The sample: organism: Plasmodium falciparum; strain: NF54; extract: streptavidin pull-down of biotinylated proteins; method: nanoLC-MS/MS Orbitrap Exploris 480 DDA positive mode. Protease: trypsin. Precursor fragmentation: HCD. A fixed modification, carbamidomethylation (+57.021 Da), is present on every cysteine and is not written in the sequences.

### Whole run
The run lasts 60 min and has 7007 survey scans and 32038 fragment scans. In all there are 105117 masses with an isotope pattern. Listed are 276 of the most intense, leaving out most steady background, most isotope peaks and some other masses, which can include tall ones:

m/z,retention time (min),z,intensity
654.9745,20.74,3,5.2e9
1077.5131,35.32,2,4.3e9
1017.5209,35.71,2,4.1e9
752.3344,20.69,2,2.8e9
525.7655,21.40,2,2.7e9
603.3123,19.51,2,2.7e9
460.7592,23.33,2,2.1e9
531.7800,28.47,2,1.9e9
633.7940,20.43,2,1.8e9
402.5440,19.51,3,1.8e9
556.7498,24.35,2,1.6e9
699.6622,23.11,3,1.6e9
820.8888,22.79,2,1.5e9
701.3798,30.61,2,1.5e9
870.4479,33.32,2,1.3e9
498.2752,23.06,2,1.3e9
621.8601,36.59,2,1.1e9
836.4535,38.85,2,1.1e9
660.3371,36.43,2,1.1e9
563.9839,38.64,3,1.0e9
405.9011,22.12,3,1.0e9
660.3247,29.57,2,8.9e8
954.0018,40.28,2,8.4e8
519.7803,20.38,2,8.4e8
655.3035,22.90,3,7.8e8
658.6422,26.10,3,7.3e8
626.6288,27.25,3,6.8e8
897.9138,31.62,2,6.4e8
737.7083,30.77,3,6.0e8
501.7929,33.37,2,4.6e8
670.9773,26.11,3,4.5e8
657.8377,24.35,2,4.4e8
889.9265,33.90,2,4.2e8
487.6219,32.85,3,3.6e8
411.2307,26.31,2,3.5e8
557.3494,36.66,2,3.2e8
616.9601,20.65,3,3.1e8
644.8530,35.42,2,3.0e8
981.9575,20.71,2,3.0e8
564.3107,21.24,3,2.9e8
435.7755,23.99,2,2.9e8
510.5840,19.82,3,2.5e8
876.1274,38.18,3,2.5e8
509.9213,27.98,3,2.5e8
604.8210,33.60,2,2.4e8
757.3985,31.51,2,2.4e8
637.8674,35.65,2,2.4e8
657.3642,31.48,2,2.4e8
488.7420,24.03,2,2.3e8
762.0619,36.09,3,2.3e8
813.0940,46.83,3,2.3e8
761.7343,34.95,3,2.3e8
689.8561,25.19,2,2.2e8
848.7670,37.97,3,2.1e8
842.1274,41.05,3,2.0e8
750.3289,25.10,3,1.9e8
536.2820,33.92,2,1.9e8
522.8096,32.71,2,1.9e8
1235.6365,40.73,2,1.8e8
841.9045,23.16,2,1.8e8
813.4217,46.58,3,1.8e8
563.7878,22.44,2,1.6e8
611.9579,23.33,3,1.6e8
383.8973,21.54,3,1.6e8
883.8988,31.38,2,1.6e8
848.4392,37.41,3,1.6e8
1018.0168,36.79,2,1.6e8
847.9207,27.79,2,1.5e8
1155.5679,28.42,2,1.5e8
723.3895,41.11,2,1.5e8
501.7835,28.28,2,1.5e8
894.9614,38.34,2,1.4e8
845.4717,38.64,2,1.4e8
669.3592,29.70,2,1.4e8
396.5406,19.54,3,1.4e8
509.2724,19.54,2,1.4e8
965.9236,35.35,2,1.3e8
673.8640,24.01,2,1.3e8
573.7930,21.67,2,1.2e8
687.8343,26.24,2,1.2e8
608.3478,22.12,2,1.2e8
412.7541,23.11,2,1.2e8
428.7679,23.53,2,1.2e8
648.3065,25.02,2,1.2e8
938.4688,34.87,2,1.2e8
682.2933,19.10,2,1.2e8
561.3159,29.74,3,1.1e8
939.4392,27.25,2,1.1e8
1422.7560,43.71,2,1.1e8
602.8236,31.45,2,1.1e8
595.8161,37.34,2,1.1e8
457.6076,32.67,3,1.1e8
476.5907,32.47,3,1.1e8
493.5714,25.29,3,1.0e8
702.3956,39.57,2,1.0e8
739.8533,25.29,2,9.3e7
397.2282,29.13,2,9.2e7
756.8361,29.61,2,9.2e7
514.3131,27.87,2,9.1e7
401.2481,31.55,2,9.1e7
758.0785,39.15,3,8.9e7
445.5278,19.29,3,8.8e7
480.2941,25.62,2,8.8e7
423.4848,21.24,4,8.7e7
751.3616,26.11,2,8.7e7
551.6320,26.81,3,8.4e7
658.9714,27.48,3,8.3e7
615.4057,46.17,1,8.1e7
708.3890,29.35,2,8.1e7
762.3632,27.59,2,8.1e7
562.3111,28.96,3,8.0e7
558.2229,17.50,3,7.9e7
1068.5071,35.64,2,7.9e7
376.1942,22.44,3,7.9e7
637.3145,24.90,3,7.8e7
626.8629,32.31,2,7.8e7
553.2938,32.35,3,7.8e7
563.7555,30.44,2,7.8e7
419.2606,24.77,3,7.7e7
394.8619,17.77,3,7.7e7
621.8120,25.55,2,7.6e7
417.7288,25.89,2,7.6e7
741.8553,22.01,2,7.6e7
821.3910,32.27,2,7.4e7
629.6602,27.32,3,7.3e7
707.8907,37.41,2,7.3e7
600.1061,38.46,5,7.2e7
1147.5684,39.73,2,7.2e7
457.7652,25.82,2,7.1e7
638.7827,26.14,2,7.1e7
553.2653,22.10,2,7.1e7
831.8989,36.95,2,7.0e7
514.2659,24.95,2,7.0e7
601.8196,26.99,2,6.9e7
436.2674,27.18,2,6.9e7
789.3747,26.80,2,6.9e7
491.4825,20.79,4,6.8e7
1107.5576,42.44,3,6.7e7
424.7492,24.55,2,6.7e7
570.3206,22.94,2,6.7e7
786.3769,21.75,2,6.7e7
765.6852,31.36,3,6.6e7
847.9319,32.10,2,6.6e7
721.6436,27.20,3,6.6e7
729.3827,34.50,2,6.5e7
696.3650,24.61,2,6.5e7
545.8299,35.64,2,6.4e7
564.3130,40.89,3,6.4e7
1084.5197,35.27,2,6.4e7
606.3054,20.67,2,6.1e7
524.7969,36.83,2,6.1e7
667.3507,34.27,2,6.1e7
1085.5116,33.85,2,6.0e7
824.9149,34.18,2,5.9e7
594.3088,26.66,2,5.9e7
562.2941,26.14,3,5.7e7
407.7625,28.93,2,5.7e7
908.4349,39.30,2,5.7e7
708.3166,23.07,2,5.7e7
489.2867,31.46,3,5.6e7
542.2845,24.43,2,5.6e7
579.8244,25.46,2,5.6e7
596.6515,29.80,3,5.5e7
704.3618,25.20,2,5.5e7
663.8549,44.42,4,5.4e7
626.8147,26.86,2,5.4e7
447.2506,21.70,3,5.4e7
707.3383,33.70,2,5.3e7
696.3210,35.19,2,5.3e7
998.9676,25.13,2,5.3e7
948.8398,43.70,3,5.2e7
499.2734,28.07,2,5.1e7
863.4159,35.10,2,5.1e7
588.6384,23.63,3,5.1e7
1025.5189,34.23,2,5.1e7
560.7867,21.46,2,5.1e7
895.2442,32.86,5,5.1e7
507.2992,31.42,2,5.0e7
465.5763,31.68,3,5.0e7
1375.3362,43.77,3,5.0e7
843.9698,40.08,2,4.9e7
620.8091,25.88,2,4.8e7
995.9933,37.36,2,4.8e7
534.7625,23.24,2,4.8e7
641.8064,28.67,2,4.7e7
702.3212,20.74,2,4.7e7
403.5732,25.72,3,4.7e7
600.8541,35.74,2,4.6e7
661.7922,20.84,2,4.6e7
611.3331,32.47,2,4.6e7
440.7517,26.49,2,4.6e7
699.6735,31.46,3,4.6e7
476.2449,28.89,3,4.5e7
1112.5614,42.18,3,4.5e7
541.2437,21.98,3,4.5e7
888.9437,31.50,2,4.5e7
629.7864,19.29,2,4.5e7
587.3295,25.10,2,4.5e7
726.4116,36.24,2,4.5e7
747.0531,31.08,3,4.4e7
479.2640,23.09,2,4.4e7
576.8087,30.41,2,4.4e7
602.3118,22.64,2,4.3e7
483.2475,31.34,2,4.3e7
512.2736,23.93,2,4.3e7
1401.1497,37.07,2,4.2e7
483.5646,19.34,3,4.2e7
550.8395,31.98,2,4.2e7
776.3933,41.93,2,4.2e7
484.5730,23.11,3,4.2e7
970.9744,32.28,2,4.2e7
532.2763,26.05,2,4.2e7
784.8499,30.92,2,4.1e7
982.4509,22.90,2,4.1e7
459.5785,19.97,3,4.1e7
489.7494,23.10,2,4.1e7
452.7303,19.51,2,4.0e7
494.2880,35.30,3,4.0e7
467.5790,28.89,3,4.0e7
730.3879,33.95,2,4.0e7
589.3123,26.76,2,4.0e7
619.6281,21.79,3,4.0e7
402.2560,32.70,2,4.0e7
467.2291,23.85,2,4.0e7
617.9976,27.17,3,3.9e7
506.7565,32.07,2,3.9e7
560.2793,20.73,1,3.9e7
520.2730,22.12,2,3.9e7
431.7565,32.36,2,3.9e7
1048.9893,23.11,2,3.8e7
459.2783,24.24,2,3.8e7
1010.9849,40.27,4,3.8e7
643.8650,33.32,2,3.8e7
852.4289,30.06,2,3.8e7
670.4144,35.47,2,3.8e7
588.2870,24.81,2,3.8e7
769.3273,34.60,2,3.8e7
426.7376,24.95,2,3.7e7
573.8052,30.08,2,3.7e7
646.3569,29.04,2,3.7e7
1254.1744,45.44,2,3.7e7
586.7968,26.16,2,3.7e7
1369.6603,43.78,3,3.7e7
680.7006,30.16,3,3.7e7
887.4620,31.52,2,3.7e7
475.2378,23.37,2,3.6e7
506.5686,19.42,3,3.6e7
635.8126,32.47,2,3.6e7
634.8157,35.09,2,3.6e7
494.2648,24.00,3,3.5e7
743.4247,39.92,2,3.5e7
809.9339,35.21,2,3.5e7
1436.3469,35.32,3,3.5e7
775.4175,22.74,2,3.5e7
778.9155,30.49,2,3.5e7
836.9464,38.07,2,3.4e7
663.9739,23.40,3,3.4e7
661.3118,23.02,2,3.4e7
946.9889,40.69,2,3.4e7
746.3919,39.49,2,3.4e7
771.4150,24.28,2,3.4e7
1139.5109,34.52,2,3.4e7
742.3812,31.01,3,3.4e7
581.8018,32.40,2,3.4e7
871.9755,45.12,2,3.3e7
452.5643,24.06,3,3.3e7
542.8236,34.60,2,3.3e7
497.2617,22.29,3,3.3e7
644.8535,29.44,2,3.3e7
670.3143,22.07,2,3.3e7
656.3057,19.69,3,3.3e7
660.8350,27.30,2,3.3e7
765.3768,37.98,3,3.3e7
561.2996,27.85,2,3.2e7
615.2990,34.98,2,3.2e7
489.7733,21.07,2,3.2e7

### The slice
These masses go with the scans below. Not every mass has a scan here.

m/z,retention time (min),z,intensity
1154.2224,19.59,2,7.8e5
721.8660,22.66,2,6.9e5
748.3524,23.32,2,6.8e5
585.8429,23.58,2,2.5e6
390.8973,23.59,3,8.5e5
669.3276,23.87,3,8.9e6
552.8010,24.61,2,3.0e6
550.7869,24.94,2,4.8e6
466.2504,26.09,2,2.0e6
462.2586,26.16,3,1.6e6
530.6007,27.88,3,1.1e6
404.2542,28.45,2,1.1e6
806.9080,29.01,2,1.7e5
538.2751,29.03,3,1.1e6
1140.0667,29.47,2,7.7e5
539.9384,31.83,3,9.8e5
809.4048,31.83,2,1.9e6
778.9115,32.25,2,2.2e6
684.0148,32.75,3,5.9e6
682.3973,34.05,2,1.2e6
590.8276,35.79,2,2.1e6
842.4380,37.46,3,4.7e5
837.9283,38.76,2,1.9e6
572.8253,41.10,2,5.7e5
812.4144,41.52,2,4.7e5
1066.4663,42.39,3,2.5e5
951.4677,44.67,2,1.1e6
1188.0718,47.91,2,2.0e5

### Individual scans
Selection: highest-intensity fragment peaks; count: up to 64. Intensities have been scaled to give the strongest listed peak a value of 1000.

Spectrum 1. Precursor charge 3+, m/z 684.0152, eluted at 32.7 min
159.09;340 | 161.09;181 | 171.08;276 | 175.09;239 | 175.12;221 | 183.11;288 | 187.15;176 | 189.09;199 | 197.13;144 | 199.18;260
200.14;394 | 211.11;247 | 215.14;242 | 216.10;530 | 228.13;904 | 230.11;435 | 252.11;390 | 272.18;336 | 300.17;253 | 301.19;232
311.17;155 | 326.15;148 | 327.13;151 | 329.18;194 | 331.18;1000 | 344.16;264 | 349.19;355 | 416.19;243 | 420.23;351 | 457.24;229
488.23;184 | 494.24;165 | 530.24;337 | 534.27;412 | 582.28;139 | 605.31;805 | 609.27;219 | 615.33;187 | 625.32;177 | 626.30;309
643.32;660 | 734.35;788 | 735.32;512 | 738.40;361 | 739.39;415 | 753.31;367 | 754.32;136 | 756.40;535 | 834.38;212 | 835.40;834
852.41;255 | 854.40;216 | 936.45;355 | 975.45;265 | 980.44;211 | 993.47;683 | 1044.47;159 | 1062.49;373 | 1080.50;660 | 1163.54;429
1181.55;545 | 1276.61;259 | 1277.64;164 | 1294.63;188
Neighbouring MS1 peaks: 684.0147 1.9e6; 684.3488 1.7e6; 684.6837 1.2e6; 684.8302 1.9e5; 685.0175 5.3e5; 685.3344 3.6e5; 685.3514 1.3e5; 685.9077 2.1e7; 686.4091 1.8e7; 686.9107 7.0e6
Proposed sequence: no confident match

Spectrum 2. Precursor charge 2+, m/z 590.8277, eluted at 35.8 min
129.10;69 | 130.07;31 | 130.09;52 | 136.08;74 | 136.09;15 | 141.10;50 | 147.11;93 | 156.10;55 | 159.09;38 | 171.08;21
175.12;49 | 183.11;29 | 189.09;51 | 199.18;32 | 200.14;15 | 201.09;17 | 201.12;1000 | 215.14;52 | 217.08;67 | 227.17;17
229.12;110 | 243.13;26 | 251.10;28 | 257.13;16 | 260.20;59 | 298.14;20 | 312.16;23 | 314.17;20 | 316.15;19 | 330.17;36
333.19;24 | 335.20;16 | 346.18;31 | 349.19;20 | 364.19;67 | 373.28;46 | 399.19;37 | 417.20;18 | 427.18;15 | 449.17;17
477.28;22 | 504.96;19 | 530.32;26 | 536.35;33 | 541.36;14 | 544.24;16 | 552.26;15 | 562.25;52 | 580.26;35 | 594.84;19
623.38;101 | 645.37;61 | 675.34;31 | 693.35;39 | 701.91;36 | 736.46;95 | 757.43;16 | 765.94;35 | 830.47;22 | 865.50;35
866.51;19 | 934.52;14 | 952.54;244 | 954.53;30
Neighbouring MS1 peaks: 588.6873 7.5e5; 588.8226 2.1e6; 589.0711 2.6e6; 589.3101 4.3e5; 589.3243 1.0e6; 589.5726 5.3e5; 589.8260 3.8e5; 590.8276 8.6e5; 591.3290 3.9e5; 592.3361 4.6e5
Proposed sequence: DISEISYLIK
Certainty: 0.99
Identified fragments: 129.10: y1-H2O | 130.09: y1-NH3 | 136.08: immonium Y | 147.11: y1 | 189.09: internal-SE-CO | 199.18: internal-LI-CO | 201.12: a2 | 215.14: internal-EI-CO | 217.08: internal-SE | 227.17: internal-LI | 229.12: b2 | 243.13: internal-EI | 251.10: internal-SY | 260.20: y2 | 298.14: b3-H2O | 312.16: internal-ISE-H2O | 316.15: b3 | 330.17: internal-ISE | 346.18: internal-ISY-H2O | 364.19: internal-ISY | 373.28: y3 | 417.20: internal-SEIS | 427.18: b4-H2O | 536.35: y4 | 623.38: y5 | 736.46: y6 | 865.50: y7 | 934.52: y8-H2O | 952.54: y8

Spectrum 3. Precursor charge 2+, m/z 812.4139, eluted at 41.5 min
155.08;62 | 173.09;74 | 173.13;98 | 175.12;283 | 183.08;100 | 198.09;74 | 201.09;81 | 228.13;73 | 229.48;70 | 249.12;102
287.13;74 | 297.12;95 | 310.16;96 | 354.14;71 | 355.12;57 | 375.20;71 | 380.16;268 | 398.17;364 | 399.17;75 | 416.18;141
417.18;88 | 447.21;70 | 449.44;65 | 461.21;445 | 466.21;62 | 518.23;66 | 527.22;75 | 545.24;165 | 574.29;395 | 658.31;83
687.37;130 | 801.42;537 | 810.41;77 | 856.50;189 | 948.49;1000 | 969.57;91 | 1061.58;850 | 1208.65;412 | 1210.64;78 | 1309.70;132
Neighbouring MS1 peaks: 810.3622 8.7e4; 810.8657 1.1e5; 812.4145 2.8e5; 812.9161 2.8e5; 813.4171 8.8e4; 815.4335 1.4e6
Proposed sequence: EANTFLFNILGNDR
Certainty: 0.99
Identified fragments: 173.09: a2 | 175.12: y1 | 183.08: b2-H2O | 201.09: b2 | 228.13: internal-NI | 249.12: internal-TF | 287.13: a3 | 297.12: b3-H2O | 398.17: b4-H2O | 416.18: b4 | 461.21: y4 | 545.24: b5-H2O | 574.29: y5 | 658.31: b6-H2O | 687.37: y6 | 801.42: y7 | 948.49: y8 | 1061.58: y9 | 1208.65: y10 | 1309.70: y11

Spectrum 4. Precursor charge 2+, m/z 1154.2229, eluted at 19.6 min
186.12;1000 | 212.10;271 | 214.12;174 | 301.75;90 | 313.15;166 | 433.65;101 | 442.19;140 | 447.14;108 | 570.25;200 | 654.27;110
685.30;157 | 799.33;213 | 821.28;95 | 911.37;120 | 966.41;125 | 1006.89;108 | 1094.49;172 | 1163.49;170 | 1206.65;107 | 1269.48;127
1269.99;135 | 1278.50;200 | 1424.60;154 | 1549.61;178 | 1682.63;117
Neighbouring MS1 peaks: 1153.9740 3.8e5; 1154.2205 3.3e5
Proposed sequence: no peptide assigned

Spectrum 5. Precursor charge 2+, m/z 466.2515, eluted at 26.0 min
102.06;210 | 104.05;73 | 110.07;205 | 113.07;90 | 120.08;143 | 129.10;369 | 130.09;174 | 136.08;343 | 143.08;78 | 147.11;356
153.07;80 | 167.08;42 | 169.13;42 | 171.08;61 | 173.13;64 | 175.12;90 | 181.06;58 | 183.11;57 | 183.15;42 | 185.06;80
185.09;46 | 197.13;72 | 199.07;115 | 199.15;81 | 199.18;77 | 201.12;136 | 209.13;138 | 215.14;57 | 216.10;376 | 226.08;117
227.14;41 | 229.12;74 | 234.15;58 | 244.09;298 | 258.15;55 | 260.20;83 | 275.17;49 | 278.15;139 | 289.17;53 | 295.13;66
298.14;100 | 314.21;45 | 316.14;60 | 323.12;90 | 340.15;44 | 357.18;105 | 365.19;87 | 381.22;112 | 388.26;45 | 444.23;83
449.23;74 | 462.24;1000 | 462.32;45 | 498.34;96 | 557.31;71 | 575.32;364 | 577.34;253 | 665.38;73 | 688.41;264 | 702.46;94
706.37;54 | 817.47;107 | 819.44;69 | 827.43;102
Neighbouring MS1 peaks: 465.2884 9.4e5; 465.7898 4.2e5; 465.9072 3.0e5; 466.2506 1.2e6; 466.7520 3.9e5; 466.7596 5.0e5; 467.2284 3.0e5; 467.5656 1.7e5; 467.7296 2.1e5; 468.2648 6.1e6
Proposed sequence: NELLPSMK
Certainty: 0.99
Identified fragments: 102.06: immonium E | 104.05: immonium M | 129.10: y1-H2O | 130.09: y1-NH3 | 147.11: y1 | 167.08: internal-PS-H2O | 185.09: internal-PS | 216.10: a2 | 226.08: b2-H2O | 244.09: b2 | 278.15: y2 | 340.15: b3-NH3 | 357.18: b3 | 365.19: y3 | 444.23: y4-H2O | 462.24: y4 | 557.31: y5-H2O | 575.32: y5 | 688.41: y6

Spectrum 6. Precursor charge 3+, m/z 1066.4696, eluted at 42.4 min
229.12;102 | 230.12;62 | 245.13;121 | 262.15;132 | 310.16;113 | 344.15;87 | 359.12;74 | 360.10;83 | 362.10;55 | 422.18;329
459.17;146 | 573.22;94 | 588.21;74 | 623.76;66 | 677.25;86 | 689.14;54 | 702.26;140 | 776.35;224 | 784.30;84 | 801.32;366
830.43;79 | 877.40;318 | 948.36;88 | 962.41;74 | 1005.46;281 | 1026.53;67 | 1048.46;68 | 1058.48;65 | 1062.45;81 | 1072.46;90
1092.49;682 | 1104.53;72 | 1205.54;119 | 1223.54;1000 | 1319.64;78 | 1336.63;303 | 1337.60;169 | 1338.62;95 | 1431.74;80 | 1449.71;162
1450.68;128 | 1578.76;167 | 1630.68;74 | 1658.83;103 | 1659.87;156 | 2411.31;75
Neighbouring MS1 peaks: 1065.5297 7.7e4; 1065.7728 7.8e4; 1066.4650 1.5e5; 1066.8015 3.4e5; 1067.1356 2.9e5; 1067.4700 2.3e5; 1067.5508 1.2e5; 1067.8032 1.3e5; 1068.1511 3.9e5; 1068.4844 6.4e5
Proposed sequence: DLDDENVGDVSMDDVELIMSQTK(bio)CSR
Certainty: 0.90
Identified fragments: 229.12: b2 | 245.13: internal-IM | 262.15: y2 | 344.15: b3 | 359.12: internal-DEN | 360.10: internal-DDE | 362.10: internal-MDD | 422.18: y3 | 459.17: b4 | 588.21: b5 | 702.26: b6 | 776.35: y4 | 784.30: b7-NH3 | 801.32: b7 | 877.40: y5 | 1005.46: y6 | 1072.46: b10 | 1092.49: y7 | 1205.54: y8-H2O | 1223.54: y8 | 1336.63: y9 | 1449.71: y10 | 1578.76: y11

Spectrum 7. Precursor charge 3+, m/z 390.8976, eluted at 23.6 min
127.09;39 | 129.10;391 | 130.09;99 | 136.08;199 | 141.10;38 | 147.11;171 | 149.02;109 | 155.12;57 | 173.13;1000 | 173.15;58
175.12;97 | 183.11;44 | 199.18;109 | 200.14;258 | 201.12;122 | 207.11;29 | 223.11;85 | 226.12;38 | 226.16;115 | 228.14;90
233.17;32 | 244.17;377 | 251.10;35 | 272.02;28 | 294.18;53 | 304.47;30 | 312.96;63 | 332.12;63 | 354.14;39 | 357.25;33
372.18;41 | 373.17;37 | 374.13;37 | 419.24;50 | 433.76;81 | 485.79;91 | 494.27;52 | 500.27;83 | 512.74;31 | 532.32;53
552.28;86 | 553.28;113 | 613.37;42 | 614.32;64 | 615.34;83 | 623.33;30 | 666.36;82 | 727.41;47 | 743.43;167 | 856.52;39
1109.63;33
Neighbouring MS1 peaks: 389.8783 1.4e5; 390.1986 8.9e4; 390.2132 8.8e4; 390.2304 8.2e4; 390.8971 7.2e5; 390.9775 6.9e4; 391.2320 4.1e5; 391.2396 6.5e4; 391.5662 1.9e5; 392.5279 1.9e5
Proposed sequence: SLNIKEEIPK
Certainty: 0.99
Identified fragments: 129.10: y1-H2O | 130.09: y1-NH3 | 147.11: y1 | 173.13: a2 | 183.11: b2-H2O | 200.14: internal-LN-CO | 201.12: b2 | 226.16: y2-H2O | 228.14: internal-LN | 244.17: y2 | 357.25: y3 | 485.79: y8(2+) | 500.27: internal-IKEE | 615.34: y5 | 743.43: y6 | 856.52: y7

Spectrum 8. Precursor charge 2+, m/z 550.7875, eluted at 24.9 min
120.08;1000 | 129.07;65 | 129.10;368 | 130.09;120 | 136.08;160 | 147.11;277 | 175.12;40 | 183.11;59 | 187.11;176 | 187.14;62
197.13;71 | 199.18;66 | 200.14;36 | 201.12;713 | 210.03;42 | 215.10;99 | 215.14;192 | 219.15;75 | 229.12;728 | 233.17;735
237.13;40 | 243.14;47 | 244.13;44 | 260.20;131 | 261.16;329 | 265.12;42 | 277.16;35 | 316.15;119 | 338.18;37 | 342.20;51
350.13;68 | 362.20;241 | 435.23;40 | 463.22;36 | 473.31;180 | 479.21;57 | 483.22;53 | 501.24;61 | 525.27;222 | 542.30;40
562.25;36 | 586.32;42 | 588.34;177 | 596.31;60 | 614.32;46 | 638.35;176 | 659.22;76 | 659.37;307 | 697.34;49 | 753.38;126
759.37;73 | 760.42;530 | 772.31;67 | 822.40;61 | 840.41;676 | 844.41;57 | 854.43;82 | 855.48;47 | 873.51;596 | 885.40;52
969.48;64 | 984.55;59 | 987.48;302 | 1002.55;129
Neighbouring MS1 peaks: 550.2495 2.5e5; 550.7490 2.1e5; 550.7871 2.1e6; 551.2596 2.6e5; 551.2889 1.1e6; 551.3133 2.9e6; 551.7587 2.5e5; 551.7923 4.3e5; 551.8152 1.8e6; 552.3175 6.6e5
Proposed sequence: IFSDIYTNK
Certainty: 0.99
Identified fragments: 120.08: immonium F | 129.10: y1-H2O | 130.09: y1-NH3 | 136.08: immonium Y | 147.11: y1 | 201.12: internal-DI-CO | 229.12: internal-DI | 233.17: a2 | 244.13: y2-NH3 | 261.16: b2 | 265.12: internal-YT | 277.16: internal-IY | 316.15: internal-SDI | 362.20: y3 | 435.23: a4 | 463.22: b4 | 525.27: y4 | 638.35: y5 | 753.38: y6 | 822.40: b7-H2O | 840.41: b7 | 969.48: y8-H2O | 987.48: y8

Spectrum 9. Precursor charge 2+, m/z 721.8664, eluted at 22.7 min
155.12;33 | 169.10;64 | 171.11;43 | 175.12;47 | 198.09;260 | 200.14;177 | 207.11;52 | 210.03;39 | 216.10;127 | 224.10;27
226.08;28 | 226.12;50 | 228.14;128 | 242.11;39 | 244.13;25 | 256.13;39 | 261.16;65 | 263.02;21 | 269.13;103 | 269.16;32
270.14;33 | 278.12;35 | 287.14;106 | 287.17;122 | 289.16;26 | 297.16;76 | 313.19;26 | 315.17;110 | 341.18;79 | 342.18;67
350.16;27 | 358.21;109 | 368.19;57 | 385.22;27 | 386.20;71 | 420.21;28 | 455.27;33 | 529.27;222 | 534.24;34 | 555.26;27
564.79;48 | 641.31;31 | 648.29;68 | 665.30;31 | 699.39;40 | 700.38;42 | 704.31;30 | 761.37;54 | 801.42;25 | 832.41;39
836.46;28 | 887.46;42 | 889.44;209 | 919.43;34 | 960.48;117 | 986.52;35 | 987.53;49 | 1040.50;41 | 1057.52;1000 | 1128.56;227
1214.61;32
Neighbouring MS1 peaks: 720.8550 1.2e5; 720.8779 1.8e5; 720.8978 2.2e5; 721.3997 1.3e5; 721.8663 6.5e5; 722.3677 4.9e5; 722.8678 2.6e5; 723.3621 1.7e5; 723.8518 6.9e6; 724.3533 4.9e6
Proposed sequence: GSAVAPAGALNNMNR
Certainty: 0.99
Identified fragments: 169.10: internal-AP | 171.11: internal-AV | 175.12: y1 | 198.09: b3-H2O | 200.14: internal-LN-CO | 216.10: b3 | 226.12: internal-PAG | 228.14: internal-LN | 287.17: a4 | 289.16: y2 | 297.16: b4-H2O | 313.19: internal-AGAL | 315.17: b4 | 342.18: internal-LNN | 358.21: a5 | 368.19: b5-H2O | 386.20: b5 | 420.21: y3 | 529.27: y10(2+) | 534.24: y4 | 564.79: y11(2+) | 641.31: y13-NH3(2+) | 648.29: y5 | 761.37: y6 | 832.41: y7 | 889.44: y8 | 960.48: y9 | 1040.50: y10-NH3 | 1057.52: y10 | 1128.56: y11

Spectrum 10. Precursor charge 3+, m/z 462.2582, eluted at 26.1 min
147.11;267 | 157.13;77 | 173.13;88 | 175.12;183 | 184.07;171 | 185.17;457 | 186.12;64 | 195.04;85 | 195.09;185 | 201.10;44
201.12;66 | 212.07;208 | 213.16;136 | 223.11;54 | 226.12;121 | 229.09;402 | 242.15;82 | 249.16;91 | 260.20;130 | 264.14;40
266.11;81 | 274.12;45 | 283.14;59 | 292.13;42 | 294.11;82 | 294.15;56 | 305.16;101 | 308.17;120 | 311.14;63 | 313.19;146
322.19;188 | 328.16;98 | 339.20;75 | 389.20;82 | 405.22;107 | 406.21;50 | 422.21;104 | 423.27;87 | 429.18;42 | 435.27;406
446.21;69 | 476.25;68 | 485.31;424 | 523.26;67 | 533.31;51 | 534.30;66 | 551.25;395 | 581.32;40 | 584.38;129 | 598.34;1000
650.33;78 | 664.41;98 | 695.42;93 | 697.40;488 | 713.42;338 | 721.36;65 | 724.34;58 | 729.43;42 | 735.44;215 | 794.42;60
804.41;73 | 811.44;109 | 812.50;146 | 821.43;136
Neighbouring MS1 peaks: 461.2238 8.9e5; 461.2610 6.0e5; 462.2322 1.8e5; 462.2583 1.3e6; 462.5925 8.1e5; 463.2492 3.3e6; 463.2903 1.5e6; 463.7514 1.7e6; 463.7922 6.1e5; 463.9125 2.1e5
Proposed sequence: GHINEVAIQYIK
Certainty: 0.99
Identified fragments: 147.11: y1 | 195.09: b2 | 260.20: y2 | 308.17: b3 | 422.21: b4 | 533.31: y4-H2O | 534.30: y4-NH3 | 650.33: b6 | 664.41: y5 | 721.36: b7 | 735.44: y6

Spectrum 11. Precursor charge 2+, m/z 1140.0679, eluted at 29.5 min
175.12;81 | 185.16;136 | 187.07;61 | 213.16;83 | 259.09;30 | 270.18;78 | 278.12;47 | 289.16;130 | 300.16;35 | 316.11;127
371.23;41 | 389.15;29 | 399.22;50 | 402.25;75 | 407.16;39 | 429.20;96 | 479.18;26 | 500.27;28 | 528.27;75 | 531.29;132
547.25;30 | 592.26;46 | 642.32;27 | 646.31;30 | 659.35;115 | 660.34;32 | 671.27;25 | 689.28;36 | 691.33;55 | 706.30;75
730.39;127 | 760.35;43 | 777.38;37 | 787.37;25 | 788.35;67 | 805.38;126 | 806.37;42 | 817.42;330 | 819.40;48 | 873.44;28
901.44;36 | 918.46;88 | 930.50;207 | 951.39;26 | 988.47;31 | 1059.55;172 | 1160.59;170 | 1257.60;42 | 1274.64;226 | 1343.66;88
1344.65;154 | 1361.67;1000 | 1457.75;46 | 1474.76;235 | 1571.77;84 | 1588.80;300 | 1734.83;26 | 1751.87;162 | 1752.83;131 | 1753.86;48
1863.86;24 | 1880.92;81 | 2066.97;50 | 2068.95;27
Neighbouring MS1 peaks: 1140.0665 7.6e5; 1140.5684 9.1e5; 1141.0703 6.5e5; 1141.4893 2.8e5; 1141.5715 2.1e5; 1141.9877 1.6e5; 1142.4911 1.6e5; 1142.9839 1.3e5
Proposed sequence: VLGEEYNISNTELSAQEINR
Certainty: 0.99
Identified fragments: 175.12: y1 | 185.16: a2 | 187.07: internal-GE | 213.16: b2 | 259.09: internal-EE | 270.18: b3 | 278.12: internal-YN | 289.16: y2 | 300.16: internal-LGE | 316.11: internal-GEE | 371.23: a4 | 389.15: internal-EYN-H2O | 399.22: b4 | 402.25: y3 | 407.16: internal-EYN | 429.20: internal-LGEE | 479.18: internal-GEEY | 500.27: a5 | 528.27: b5 | 531.29: y4 | 642.32: y5-NH3 | 659.35: y5 | 691.33: b6 | 730.39: y6 | 777.38: a7 | 787.37: b7-H2O | 788.35: b7-NH3 | 805.38: b7 | 817.42: y7 | 901.44: b8-NH3 | 918.46: b8 | 930.50: y8 | 988.47: b9-NH3 | 1059.55: y9 | 1160.59: y10 | 1274.64: y11 | 1343.66: y12-H2O | 1344.65: y12-NH3 | 1361.67: y12 | 1474.76: y13 | 1571.77: y14-NH3 | 1588.80: y14 | 1734.83: y15-NH3 | 1751.87: y15 | 1863.86: y16-NH3 | 1880.92: y16 | 2066.97: y18

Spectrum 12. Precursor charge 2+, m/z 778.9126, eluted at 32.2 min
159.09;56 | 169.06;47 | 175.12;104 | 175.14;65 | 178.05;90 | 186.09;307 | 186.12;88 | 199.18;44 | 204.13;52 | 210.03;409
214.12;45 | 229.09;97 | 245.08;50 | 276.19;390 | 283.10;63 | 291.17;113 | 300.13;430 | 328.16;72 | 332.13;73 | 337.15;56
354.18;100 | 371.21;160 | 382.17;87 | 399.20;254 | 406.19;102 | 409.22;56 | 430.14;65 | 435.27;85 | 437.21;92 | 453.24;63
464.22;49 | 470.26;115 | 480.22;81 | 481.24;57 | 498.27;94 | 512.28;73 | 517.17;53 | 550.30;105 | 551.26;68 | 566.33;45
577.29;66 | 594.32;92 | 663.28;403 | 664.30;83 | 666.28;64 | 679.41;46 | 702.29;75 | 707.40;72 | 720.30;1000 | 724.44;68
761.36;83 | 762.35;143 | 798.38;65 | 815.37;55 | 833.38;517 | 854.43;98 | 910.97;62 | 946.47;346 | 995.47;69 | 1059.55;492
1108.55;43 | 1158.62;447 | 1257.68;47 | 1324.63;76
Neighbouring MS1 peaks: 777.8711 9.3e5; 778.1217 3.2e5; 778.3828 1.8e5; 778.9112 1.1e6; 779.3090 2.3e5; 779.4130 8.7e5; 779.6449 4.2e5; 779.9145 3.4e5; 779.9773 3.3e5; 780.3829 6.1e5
Proposed sequence: ANNVVLLLGPCDSGK
Certainty: 0.99
Identified fragments: 169.06: b2-NH3 | 186.09: b2 | 186.12: y2-H2O | 204.13: y2 | 214.12: internal-NV | 229.09: internal-NN | 283.10: b3-NH3 | 291.17: y3 | 300.13: b3 | 328.16: internal-NNV | 371.21: a4 | 382.17: b4-NH3 | 399.20: b4 | 406.19: y4 | 430.14: internal-GPCD | 481.24: b5-NH3 | 498.27: b5 | 517.17: internal-PCDSG | 594.32: b6-NH3 | 663.28: y6 | 702.29: y7-H2O | 720.30: y7 | 724.44: b7 | 815.37: y8-H2O | 833.38: y8 | 946.47: y9 | 1059.55: y10 | 1158.62: y11 | 1257.68: y12

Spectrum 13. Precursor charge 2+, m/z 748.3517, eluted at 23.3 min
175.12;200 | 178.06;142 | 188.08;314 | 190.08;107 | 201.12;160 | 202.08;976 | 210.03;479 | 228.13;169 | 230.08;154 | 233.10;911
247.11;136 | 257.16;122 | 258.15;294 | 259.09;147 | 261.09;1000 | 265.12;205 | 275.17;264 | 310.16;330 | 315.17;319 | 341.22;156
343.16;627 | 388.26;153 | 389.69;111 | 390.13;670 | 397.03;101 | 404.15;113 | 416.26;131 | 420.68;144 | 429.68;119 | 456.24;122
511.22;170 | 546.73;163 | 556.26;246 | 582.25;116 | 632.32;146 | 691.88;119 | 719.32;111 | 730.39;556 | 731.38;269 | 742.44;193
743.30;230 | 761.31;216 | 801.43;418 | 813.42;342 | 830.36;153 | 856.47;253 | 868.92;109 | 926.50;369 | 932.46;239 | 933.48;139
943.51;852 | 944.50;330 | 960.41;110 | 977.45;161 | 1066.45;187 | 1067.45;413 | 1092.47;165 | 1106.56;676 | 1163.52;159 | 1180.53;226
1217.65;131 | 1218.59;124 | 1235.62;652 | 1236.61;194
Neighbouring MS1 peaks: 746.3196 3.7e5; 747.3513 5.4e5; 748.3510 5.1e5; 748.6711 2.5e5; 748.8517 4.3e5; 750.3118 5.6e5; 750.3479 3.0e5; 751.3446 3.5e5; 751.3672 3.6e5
Proposed sequence: MEEYSNK(bio)IQK
Certainty: 0.90
Identified fragments: 233.10: a2 | 257.16: y2-H2O | 258.15: y2-NH3 | 261.09: b2 | 275.17: y2 | 388.26: y3 | 390.13: b3 | 556.26: internal-SNK(bio) | 719.32: internal-YSNK(bio) | 742.44: y4 | 856.47: y5 | 943.51: y6 | 1106.56: y7 | 1218.59: y8-NH3 | 1235.62: y8

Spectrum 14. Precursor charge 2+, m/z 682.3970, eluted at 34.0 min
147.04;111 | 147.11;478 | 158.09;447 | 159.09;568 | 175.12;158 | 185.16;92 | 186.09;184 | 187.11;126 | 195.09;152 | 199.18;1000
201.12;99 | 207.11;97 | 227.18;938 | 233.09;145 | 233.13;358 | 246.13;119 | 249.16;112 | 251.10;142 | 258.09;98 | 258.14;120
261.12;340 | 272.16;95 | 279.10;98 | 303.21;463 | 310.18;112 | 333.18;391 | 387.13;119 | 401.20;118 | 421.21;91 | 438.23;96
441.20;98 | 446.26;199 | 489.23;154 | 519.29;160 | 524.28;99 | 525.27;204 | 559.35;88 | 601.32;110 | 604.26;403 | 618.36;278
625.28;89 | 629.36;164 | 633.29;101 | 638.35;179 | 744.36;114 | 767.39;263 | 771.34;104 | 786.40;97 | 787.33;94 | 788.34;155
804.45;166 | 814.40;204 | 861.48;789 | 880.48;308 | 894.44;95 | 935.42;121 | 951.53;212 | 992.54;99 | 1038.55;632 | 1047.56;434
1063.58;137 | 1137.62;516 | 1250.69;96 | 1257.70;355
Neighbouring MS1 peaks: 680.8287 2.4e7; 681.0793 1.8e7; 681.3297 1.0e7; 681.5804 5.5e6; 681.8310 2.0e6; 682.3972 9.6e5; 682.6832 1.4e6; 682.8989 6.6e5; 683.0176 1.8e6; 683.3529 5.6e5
Proposed sequence: ILVSALELSQYK
Certainty: 0.99
Identified fragments: 147.11: y1 | 199.18: a2 | 227.18: b2 | 258.14: internal-VSA | 272.16: internal-SAL | 310.18: y2 | 401.20: internal-SALE | 421.21: y3-NH3 | 438.23: y3 | 525.27: y4 | 638.35: y5 | 767.39: y6 | 880.48: y7 | 951.53: y8 | 1038.55: y9 | 1137.62: y10 | 1250.69: y11
Probably mixed in: NAPYIDDPLWGSVVTDKR/3 at m/z 682.68, with 175.12: y1 | 186.09: b2 | 303.21: y2 | 519.29: y4 | 618.36: y5 | 804.45: y7 | 861.48: y8 | 1047.56: y9 | 1257.70: y11

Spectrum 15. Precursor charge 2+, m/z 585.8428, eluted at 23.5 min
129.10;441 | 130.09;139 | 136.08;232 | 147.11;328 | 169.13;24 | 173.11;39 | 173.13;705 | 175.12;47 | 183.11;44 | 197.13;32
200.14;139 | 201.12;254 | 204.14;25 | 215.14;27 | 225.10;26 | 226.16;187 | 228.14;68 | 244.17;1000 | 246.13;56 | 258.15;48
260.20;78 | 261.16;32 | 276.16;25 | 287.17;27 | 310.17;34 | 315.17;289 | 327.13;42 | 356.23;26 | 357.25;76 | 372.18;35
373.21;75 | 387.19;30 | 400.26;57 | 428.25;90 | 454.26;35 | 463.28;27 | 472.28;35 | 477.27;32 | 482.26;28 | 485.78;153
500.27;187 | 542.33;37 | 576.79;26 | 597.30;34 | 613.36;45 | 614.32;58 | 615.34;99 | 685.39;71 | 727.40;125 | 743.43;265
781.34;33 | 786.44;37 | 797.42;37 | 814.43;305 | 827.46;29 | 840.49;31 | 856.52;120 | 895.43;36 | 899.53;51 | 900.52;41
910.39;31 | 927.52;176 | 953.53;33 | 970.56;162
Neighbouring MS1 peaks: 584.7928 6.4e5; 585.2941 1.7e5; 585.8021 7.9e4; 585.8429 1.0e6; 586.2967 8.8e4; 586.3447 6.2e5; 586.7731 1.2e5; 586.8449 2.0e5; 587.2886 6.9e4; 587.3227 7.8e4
The same neutral mass as scan 7, in a different charge state and at about the same time. Recurring here: that scan's b2, y1, y2, y3, y5, y6, y7 and y8(2+).
Proposed sequence: SLNIKEEIPK
Certainty: 0.99
Identified fragments: 129.10: y1-H2O | 130.09: y1-NH3 | 147.11: y1 | 173.13: a2 | 183.11: b2-H2O | 200.14: internal-LN-CO | 201.12: b2 | 226.16: y2-H2O | 228.14: internal-LN | 244.17: y2 | 258.15: internal-KE | 287.17: a3 | 315.17: b3 | 356.23: internal-NIK | 357.25: y3 | 372.18: internal-EEI | 387.19: internal-KEE | 400.26: a4 | 428.25: b4 | 477.27: y8-NH3(2+) | 485.78: y8(2+) | 500.27: internal-IKEE | 542.33: y9(2+) | 615.34: y5 | 685.39: b6 | 743.43: y6 | 786.44: a7 | 814.43: b7 | 856.52: y7 | 927.52: b8 | 953.53: y8-NH3 | 970.56: y8

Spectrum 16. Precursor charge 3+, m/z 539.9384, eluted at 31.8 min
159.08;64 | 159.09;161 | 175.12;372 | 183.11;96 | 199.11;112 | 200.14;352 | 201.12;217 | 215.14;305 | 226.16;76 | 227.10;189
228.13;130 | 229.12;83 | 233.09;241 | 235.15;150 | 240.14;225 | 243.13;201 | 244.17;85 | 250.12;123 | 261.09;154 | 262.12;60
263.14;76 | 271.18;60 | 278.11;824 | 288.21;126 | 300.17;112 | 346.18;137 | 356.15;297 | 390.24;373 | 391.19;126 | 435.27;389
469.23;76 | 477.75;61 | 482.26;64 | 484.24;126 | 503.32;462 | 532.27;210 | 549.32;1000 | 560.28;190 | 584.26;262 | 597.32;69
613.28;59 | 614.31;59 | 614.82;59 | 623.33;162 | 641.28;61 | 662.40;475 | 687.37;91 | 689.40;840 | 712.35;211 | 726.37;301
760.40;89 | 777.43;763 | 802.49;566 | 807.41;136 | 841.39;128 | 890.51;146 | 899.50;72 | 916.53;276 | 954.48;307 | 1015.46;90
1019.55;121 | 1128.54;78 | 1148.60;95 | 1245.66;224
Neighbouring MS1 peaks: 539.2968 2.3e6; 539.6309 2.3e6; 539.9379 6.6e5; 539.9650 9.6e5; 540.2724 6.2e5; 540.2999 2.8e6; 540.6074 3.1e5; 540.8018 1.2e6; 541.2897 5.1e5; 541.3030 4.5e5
Proposed sequence: NLYVLEEMNDHIK
Certainty: 0.90
Identified fragments: 200.14: a2 | 228.13: b2 | 391.19: b3 | 614.31: y10(2+) | 1015.46: y8 | 1128.54: y9
Probably mixed in: IEKPEEIDINFIR/3 at m/z 539.30, with 175.12: y1 | 243.13: b2 | 288.21: y2 | 435.27: y3 | 549.32: y4 | 597.32: b5 | 662.40: y5 | 726.37: b6 | 777.43: y6 | 890.51: y7 | 954.48: b8 | 1019.55: y8 | 1148.60: y9 | 1245.66: y10

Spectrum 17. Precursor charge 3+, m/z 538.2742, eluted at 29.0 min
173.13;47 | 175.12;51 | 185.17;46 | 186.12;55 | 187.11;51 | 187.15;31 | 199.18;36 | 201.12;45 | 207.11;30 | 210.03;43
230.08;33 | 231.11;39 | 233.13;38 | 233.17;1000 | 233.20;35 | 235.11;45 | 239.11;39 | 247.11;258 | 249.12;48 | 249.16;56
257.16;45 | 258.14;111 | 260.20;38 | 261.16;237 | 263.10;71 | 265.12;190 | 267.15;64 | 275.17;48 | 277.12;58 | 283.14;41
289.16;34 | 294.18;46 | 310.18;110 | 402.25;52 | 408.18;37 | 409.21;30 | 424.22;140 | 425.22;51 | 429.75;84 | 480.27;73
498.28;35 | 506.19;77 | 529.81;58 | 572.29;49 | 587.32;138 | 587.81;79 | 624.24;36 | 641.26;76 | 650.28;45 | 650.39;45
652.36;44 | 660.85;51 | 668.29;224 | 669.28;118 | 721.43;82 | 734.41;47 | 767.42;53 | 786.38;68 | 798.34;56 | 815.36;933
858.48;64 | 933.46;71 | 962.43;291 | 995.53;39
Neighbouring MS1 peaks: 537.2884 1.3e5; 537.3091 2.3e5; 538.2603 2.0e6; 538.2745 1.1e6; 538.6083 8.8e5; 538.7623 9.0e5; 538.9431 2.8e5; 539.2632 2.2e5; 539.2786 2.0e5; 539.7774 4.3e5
Proposed sequence: EYFDVTHAYVIQK
Certainty: 0.90
Identified fragments: 257.16: y2-H2O | 258.14: y2-NH3 | 265.12: a2 | 275.17: y2 | 429.75: y7(2+) | 480.27: y8(2+) | 529.81: y9(2+) | 587.32: y10(2+) | 650.39: y5 | 660.85: y11(2+) | 721.43: y6 | 858.48: y7

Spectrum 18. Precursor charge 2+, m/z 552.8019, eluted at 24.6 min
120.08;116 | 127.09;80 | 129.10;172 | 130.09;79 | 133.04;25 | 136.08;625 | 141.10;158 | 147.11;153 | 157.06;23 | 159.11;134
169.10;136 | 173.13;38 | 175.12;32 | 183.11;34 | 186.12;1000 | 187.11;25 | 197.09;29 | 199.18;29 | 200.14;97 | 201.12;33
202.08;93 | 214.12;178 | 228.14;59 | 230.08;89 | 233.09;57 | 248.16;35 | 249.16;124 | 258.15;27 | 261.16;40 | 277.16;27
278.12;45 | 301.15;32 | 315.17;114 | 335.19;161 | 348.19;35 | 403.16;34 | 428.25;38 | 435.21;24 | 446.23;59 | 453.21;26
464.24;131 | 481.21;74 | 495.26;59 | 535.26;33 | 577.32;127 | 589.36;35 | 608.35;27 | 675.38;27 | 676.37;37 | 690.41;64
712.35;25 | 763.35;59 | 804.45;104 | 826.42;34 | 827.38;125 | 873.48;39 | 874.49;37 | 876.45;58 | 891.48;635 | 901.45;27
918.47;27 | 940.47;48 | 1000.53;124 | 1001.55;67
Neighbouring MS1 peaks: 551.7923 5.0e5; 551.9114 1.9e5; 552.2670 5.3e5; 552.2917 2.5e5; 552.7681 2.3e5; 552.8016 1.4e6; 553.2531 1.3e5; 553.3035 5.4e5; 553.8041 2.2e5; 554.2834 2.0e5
Proposed sequence: NVSNLLESTK
Certainty: 0.99
Identified fragments: 129.10: y1-H2O | 130.09: y1-NH3 | 147.11: y1 | 159.11: internal-VS-CO | 169.10: internal-VS-H2O | 186.12: a2 | 187.11: internal-VS | 197.09: b2-NH3 | 200.14: internal-NL-CO | 202.08: internal-SN | 214.12: b2 | 228.14: internal-NL | 248.16: y2 | 301.15: b3 | 315.17: internal-SNL | 335.19: y3 | 428.25: internal-SNLL | 446.23: y4-H2O | 464.24: y4 | 577.32: y5 | 690.41: y6 | 804.45: y7 | 873.48: y8-H2O | 891.48: y8 | 940.47: b9-H2O

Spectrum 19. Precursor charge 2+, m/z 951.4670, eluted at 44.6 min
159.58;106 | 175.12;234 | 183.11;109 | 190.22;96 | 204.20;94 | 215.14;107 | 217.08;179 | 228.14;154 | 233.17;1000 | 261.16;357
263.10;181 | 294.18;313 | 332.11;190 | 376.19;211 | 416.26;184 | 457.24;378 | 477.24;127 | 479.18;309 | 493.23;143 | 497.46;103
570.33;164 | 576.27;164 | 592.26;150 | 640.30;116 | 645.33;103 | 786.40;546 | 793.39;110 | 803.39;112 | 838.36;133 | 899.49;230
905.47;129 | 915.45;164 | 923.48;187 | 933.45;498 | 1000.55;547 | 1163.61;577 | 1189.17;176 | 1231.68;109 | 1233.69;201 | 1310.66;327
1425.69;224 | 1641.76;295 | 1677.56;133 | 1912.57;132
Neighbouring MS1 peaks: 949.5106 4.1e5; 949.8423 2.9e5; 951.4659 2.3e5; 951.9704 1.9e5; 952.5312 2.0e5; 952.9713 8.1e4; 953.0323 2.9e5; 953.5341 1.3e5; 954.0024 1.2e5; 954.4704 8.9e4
Proposed sequence: LFDTDFYTISEIYFK
Certainty: 0.99
Identified fragments: 215.14: internal-TI | 217.08: internal-DT | 233.17: a2 | 261.16: b2 | 263.10: internal-FD | 294.18: y2 | 332.11: internal-DTD | 376.19: b3 | 457.24: y3 | 477.24: b4 | 479.18: internal-FDTD | 493.23: internal-SEIY | 570.33: y4 | 592.26: b5 | 786.40: y6 | 899.49: y7 | 1000.55: y8 | 1163.61: y9 | 1310.66: y10 | 1425.69: y11 | 1641.76: y13

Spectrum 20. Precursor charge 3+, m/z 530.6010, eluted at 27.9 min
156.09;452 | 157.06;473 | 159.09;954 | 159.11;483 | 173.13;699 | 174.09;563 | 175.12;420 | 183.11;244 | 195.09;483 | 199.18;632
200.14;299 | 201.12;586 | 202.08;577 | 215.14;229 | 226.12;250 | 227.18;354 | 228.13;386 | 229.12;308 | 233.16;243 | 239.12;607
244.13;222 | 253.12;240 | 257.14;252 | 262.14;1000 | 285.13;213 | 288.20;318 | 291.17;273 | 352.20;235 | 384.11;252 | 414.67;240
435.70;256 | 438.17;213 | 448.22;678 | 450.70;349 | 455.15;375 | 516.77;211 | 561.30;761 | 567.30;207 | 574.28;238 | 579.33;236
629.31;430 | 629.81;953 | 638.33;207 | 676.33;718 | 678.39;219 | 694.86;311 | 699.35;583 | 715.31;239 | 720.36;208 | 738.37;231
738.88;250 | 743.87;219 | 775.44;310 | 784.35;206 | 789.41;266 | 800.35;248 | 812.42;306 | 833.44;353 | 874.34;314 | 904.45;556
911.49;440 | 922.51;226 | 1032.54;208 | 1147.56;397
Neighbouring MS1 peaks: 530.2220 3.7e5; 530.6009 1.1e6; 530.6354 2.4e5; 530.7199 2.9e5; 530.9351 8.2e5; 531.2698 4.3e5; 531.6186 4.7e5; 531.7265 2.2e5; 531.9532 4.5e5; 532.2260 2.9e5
Proposed sequence: NSLQDKDLDLWDK
Certainty: 0.99
Identified fragments: 159.09: immonium W | 174.09: a2 | 202.08: b2 | 244.13: y2-H2O | 262.14: y2 | 448.22: y3 | 516.77: y8(2+) | 561.30: y4 | 574.28: y9(2+) | 629.31: y10-H2O(2+) | 629.81: y10-NH3(2+) | 638.33: y10(2+) | 676.33: y5 | 694.86: y11(2+) | 738.37: y12(2+) | 738.88: y12(2+)+i | 784.35: b7-NH3 | 789.41: y6 | 904.45: y7 | 1032.54: y8 | 1147.56: y9

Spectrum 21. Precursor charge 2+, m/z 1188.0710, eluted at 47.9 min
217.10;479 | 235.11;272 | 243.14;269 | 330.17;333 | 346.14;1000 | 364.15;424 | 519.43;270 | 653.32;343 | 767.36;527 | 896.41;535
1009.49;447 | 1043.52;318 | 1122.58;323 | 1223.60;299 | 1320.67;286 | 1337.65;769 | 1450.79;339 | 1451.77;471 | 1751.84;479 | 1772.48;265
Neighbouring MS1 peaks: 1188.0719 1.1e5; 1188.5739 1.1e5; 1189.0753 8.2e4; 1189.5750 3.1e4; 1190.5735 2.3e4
Proposed sequence: FSELFDDALNTLIENYEDVK
Certainty: 0.99
Identified fragments: 217.10: b2-H2O | 235.11: b2 | 243.14: internal-EL | 346.14: b3-H2O | 364.15: b3 | 653.32: y5 | 767.36: y6 | 896.41: y7 | 1009.49: y8 | 1122.58: y9 | 1223.60: y10 | 1337.65: y11 | 1751.84: y15

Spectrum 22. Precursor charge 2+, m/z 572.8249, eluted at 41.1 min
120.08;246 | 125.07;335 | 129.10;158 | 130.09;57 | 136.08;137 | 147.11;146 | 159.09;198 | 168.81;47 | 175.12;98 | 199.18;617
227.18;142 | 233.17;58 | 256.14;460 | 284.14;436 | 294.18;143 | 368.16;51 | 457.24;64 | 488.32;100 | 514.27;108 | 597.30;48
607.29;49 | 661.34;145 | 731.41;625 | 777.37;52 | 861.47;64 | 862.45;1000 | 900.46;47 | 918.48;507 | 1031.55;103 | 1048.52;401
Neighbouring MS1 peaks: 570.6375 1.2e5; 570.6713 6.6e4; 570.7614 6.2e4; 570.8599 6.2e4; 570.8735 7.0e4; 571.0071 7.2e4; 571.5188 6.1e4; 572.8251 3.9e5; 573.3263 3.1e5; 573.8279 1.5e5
Proposed sequence: LLGSIFGYFK
Certainty: 0.99
Identified fragments: 120.08: immonium F | 129.10: y1-H2O | 130.09: y1-NH3 | 136.08: immonium Y | 147.11: y1 | 199.18: a2 | 227.18: b2 | 294.18: y2 | 368.16: internal-FGY | 457.24: y3 | 514.27: y4 | 661.34: y5 | 900.46: y8-H2O | 918.48: y8 | 1031.55: y9

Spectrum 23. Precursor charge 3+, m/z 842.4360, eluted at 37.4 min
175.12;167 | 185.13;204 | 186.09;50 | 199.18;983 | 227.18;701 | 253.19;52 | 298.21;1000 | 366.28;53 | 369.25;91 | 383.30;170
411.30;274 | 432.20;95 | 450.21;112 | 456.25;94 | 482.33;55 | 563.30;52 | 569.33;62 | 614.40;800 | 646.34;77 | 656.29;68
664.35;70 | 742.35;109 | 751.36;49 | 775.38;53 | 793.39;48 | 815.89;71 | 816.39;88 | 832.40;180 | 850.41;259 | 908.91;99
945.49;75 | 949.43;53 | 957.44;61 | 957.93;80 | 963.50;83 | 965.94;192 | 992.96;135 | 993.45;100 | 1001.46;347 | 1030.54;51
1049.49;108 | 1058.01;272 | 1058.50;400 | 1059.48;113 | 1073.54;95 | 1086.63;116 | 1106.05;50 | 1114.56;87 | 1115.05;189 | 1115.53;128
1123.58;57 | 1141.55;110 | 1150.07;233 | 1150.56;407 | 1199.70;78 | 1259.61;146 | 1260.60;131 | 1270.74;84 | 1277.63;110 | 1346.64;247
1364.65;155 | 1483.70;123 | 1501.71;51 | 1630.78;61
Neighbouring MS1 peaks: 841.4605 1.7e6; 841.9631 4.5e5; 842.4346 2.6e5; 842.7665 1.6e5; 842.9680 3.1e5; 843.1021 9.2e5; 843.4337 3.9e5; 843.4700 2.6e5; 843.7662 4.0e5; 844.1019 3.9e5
Proposed sequence: none found

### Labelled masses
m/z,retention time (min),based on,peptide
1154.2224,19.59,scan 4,no label
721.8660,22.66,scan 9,GSAVAPAGALNNMNR
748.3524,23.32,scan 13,MEEYSNK(bio)IQK
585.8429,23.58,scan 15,SLNIKEEIPK
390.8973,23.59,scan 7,SLNIKEEIPK
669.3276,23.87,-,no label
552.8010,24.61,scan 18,NVSNLLESTK
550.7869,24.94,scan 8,IFSDIYTNK
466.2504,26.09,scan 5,NELLPSMK
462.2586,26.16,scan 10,GHINEVAIQYIK
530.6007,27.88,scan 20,NSLQDKDLDLWDK
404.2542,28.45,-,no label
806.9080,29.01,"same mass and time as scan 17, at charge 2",EYFDVTHAYVIQK
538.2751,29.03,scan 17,EYFDVTHAYVIQK
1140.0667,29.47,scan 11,VLGEEYNISNTELSAQEINR
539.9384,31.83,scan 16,NLYVLEEMNDHIK
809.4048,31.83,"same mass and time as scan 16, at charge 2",NLYVLEEMNDHIK
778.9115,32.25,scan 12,ANNVVLLLGPCDSGK
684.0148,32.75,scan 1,no label
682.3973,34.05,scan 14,ILVSALELSQYK
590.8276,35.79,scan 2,DISEISYLIK
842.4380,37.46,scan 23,no label
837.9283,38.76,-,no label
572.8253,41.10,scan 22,LLGSIFGYFK
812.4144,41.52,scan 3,EANTFLFNILGNDR
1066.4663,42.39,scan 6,DLDDENVGDVSMDDVELIMSQTK(bio)CSR
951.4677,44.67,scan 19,LFDTDFYTISEIYFK
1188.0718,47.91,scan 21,FSELFDDALNTLIENYEDVK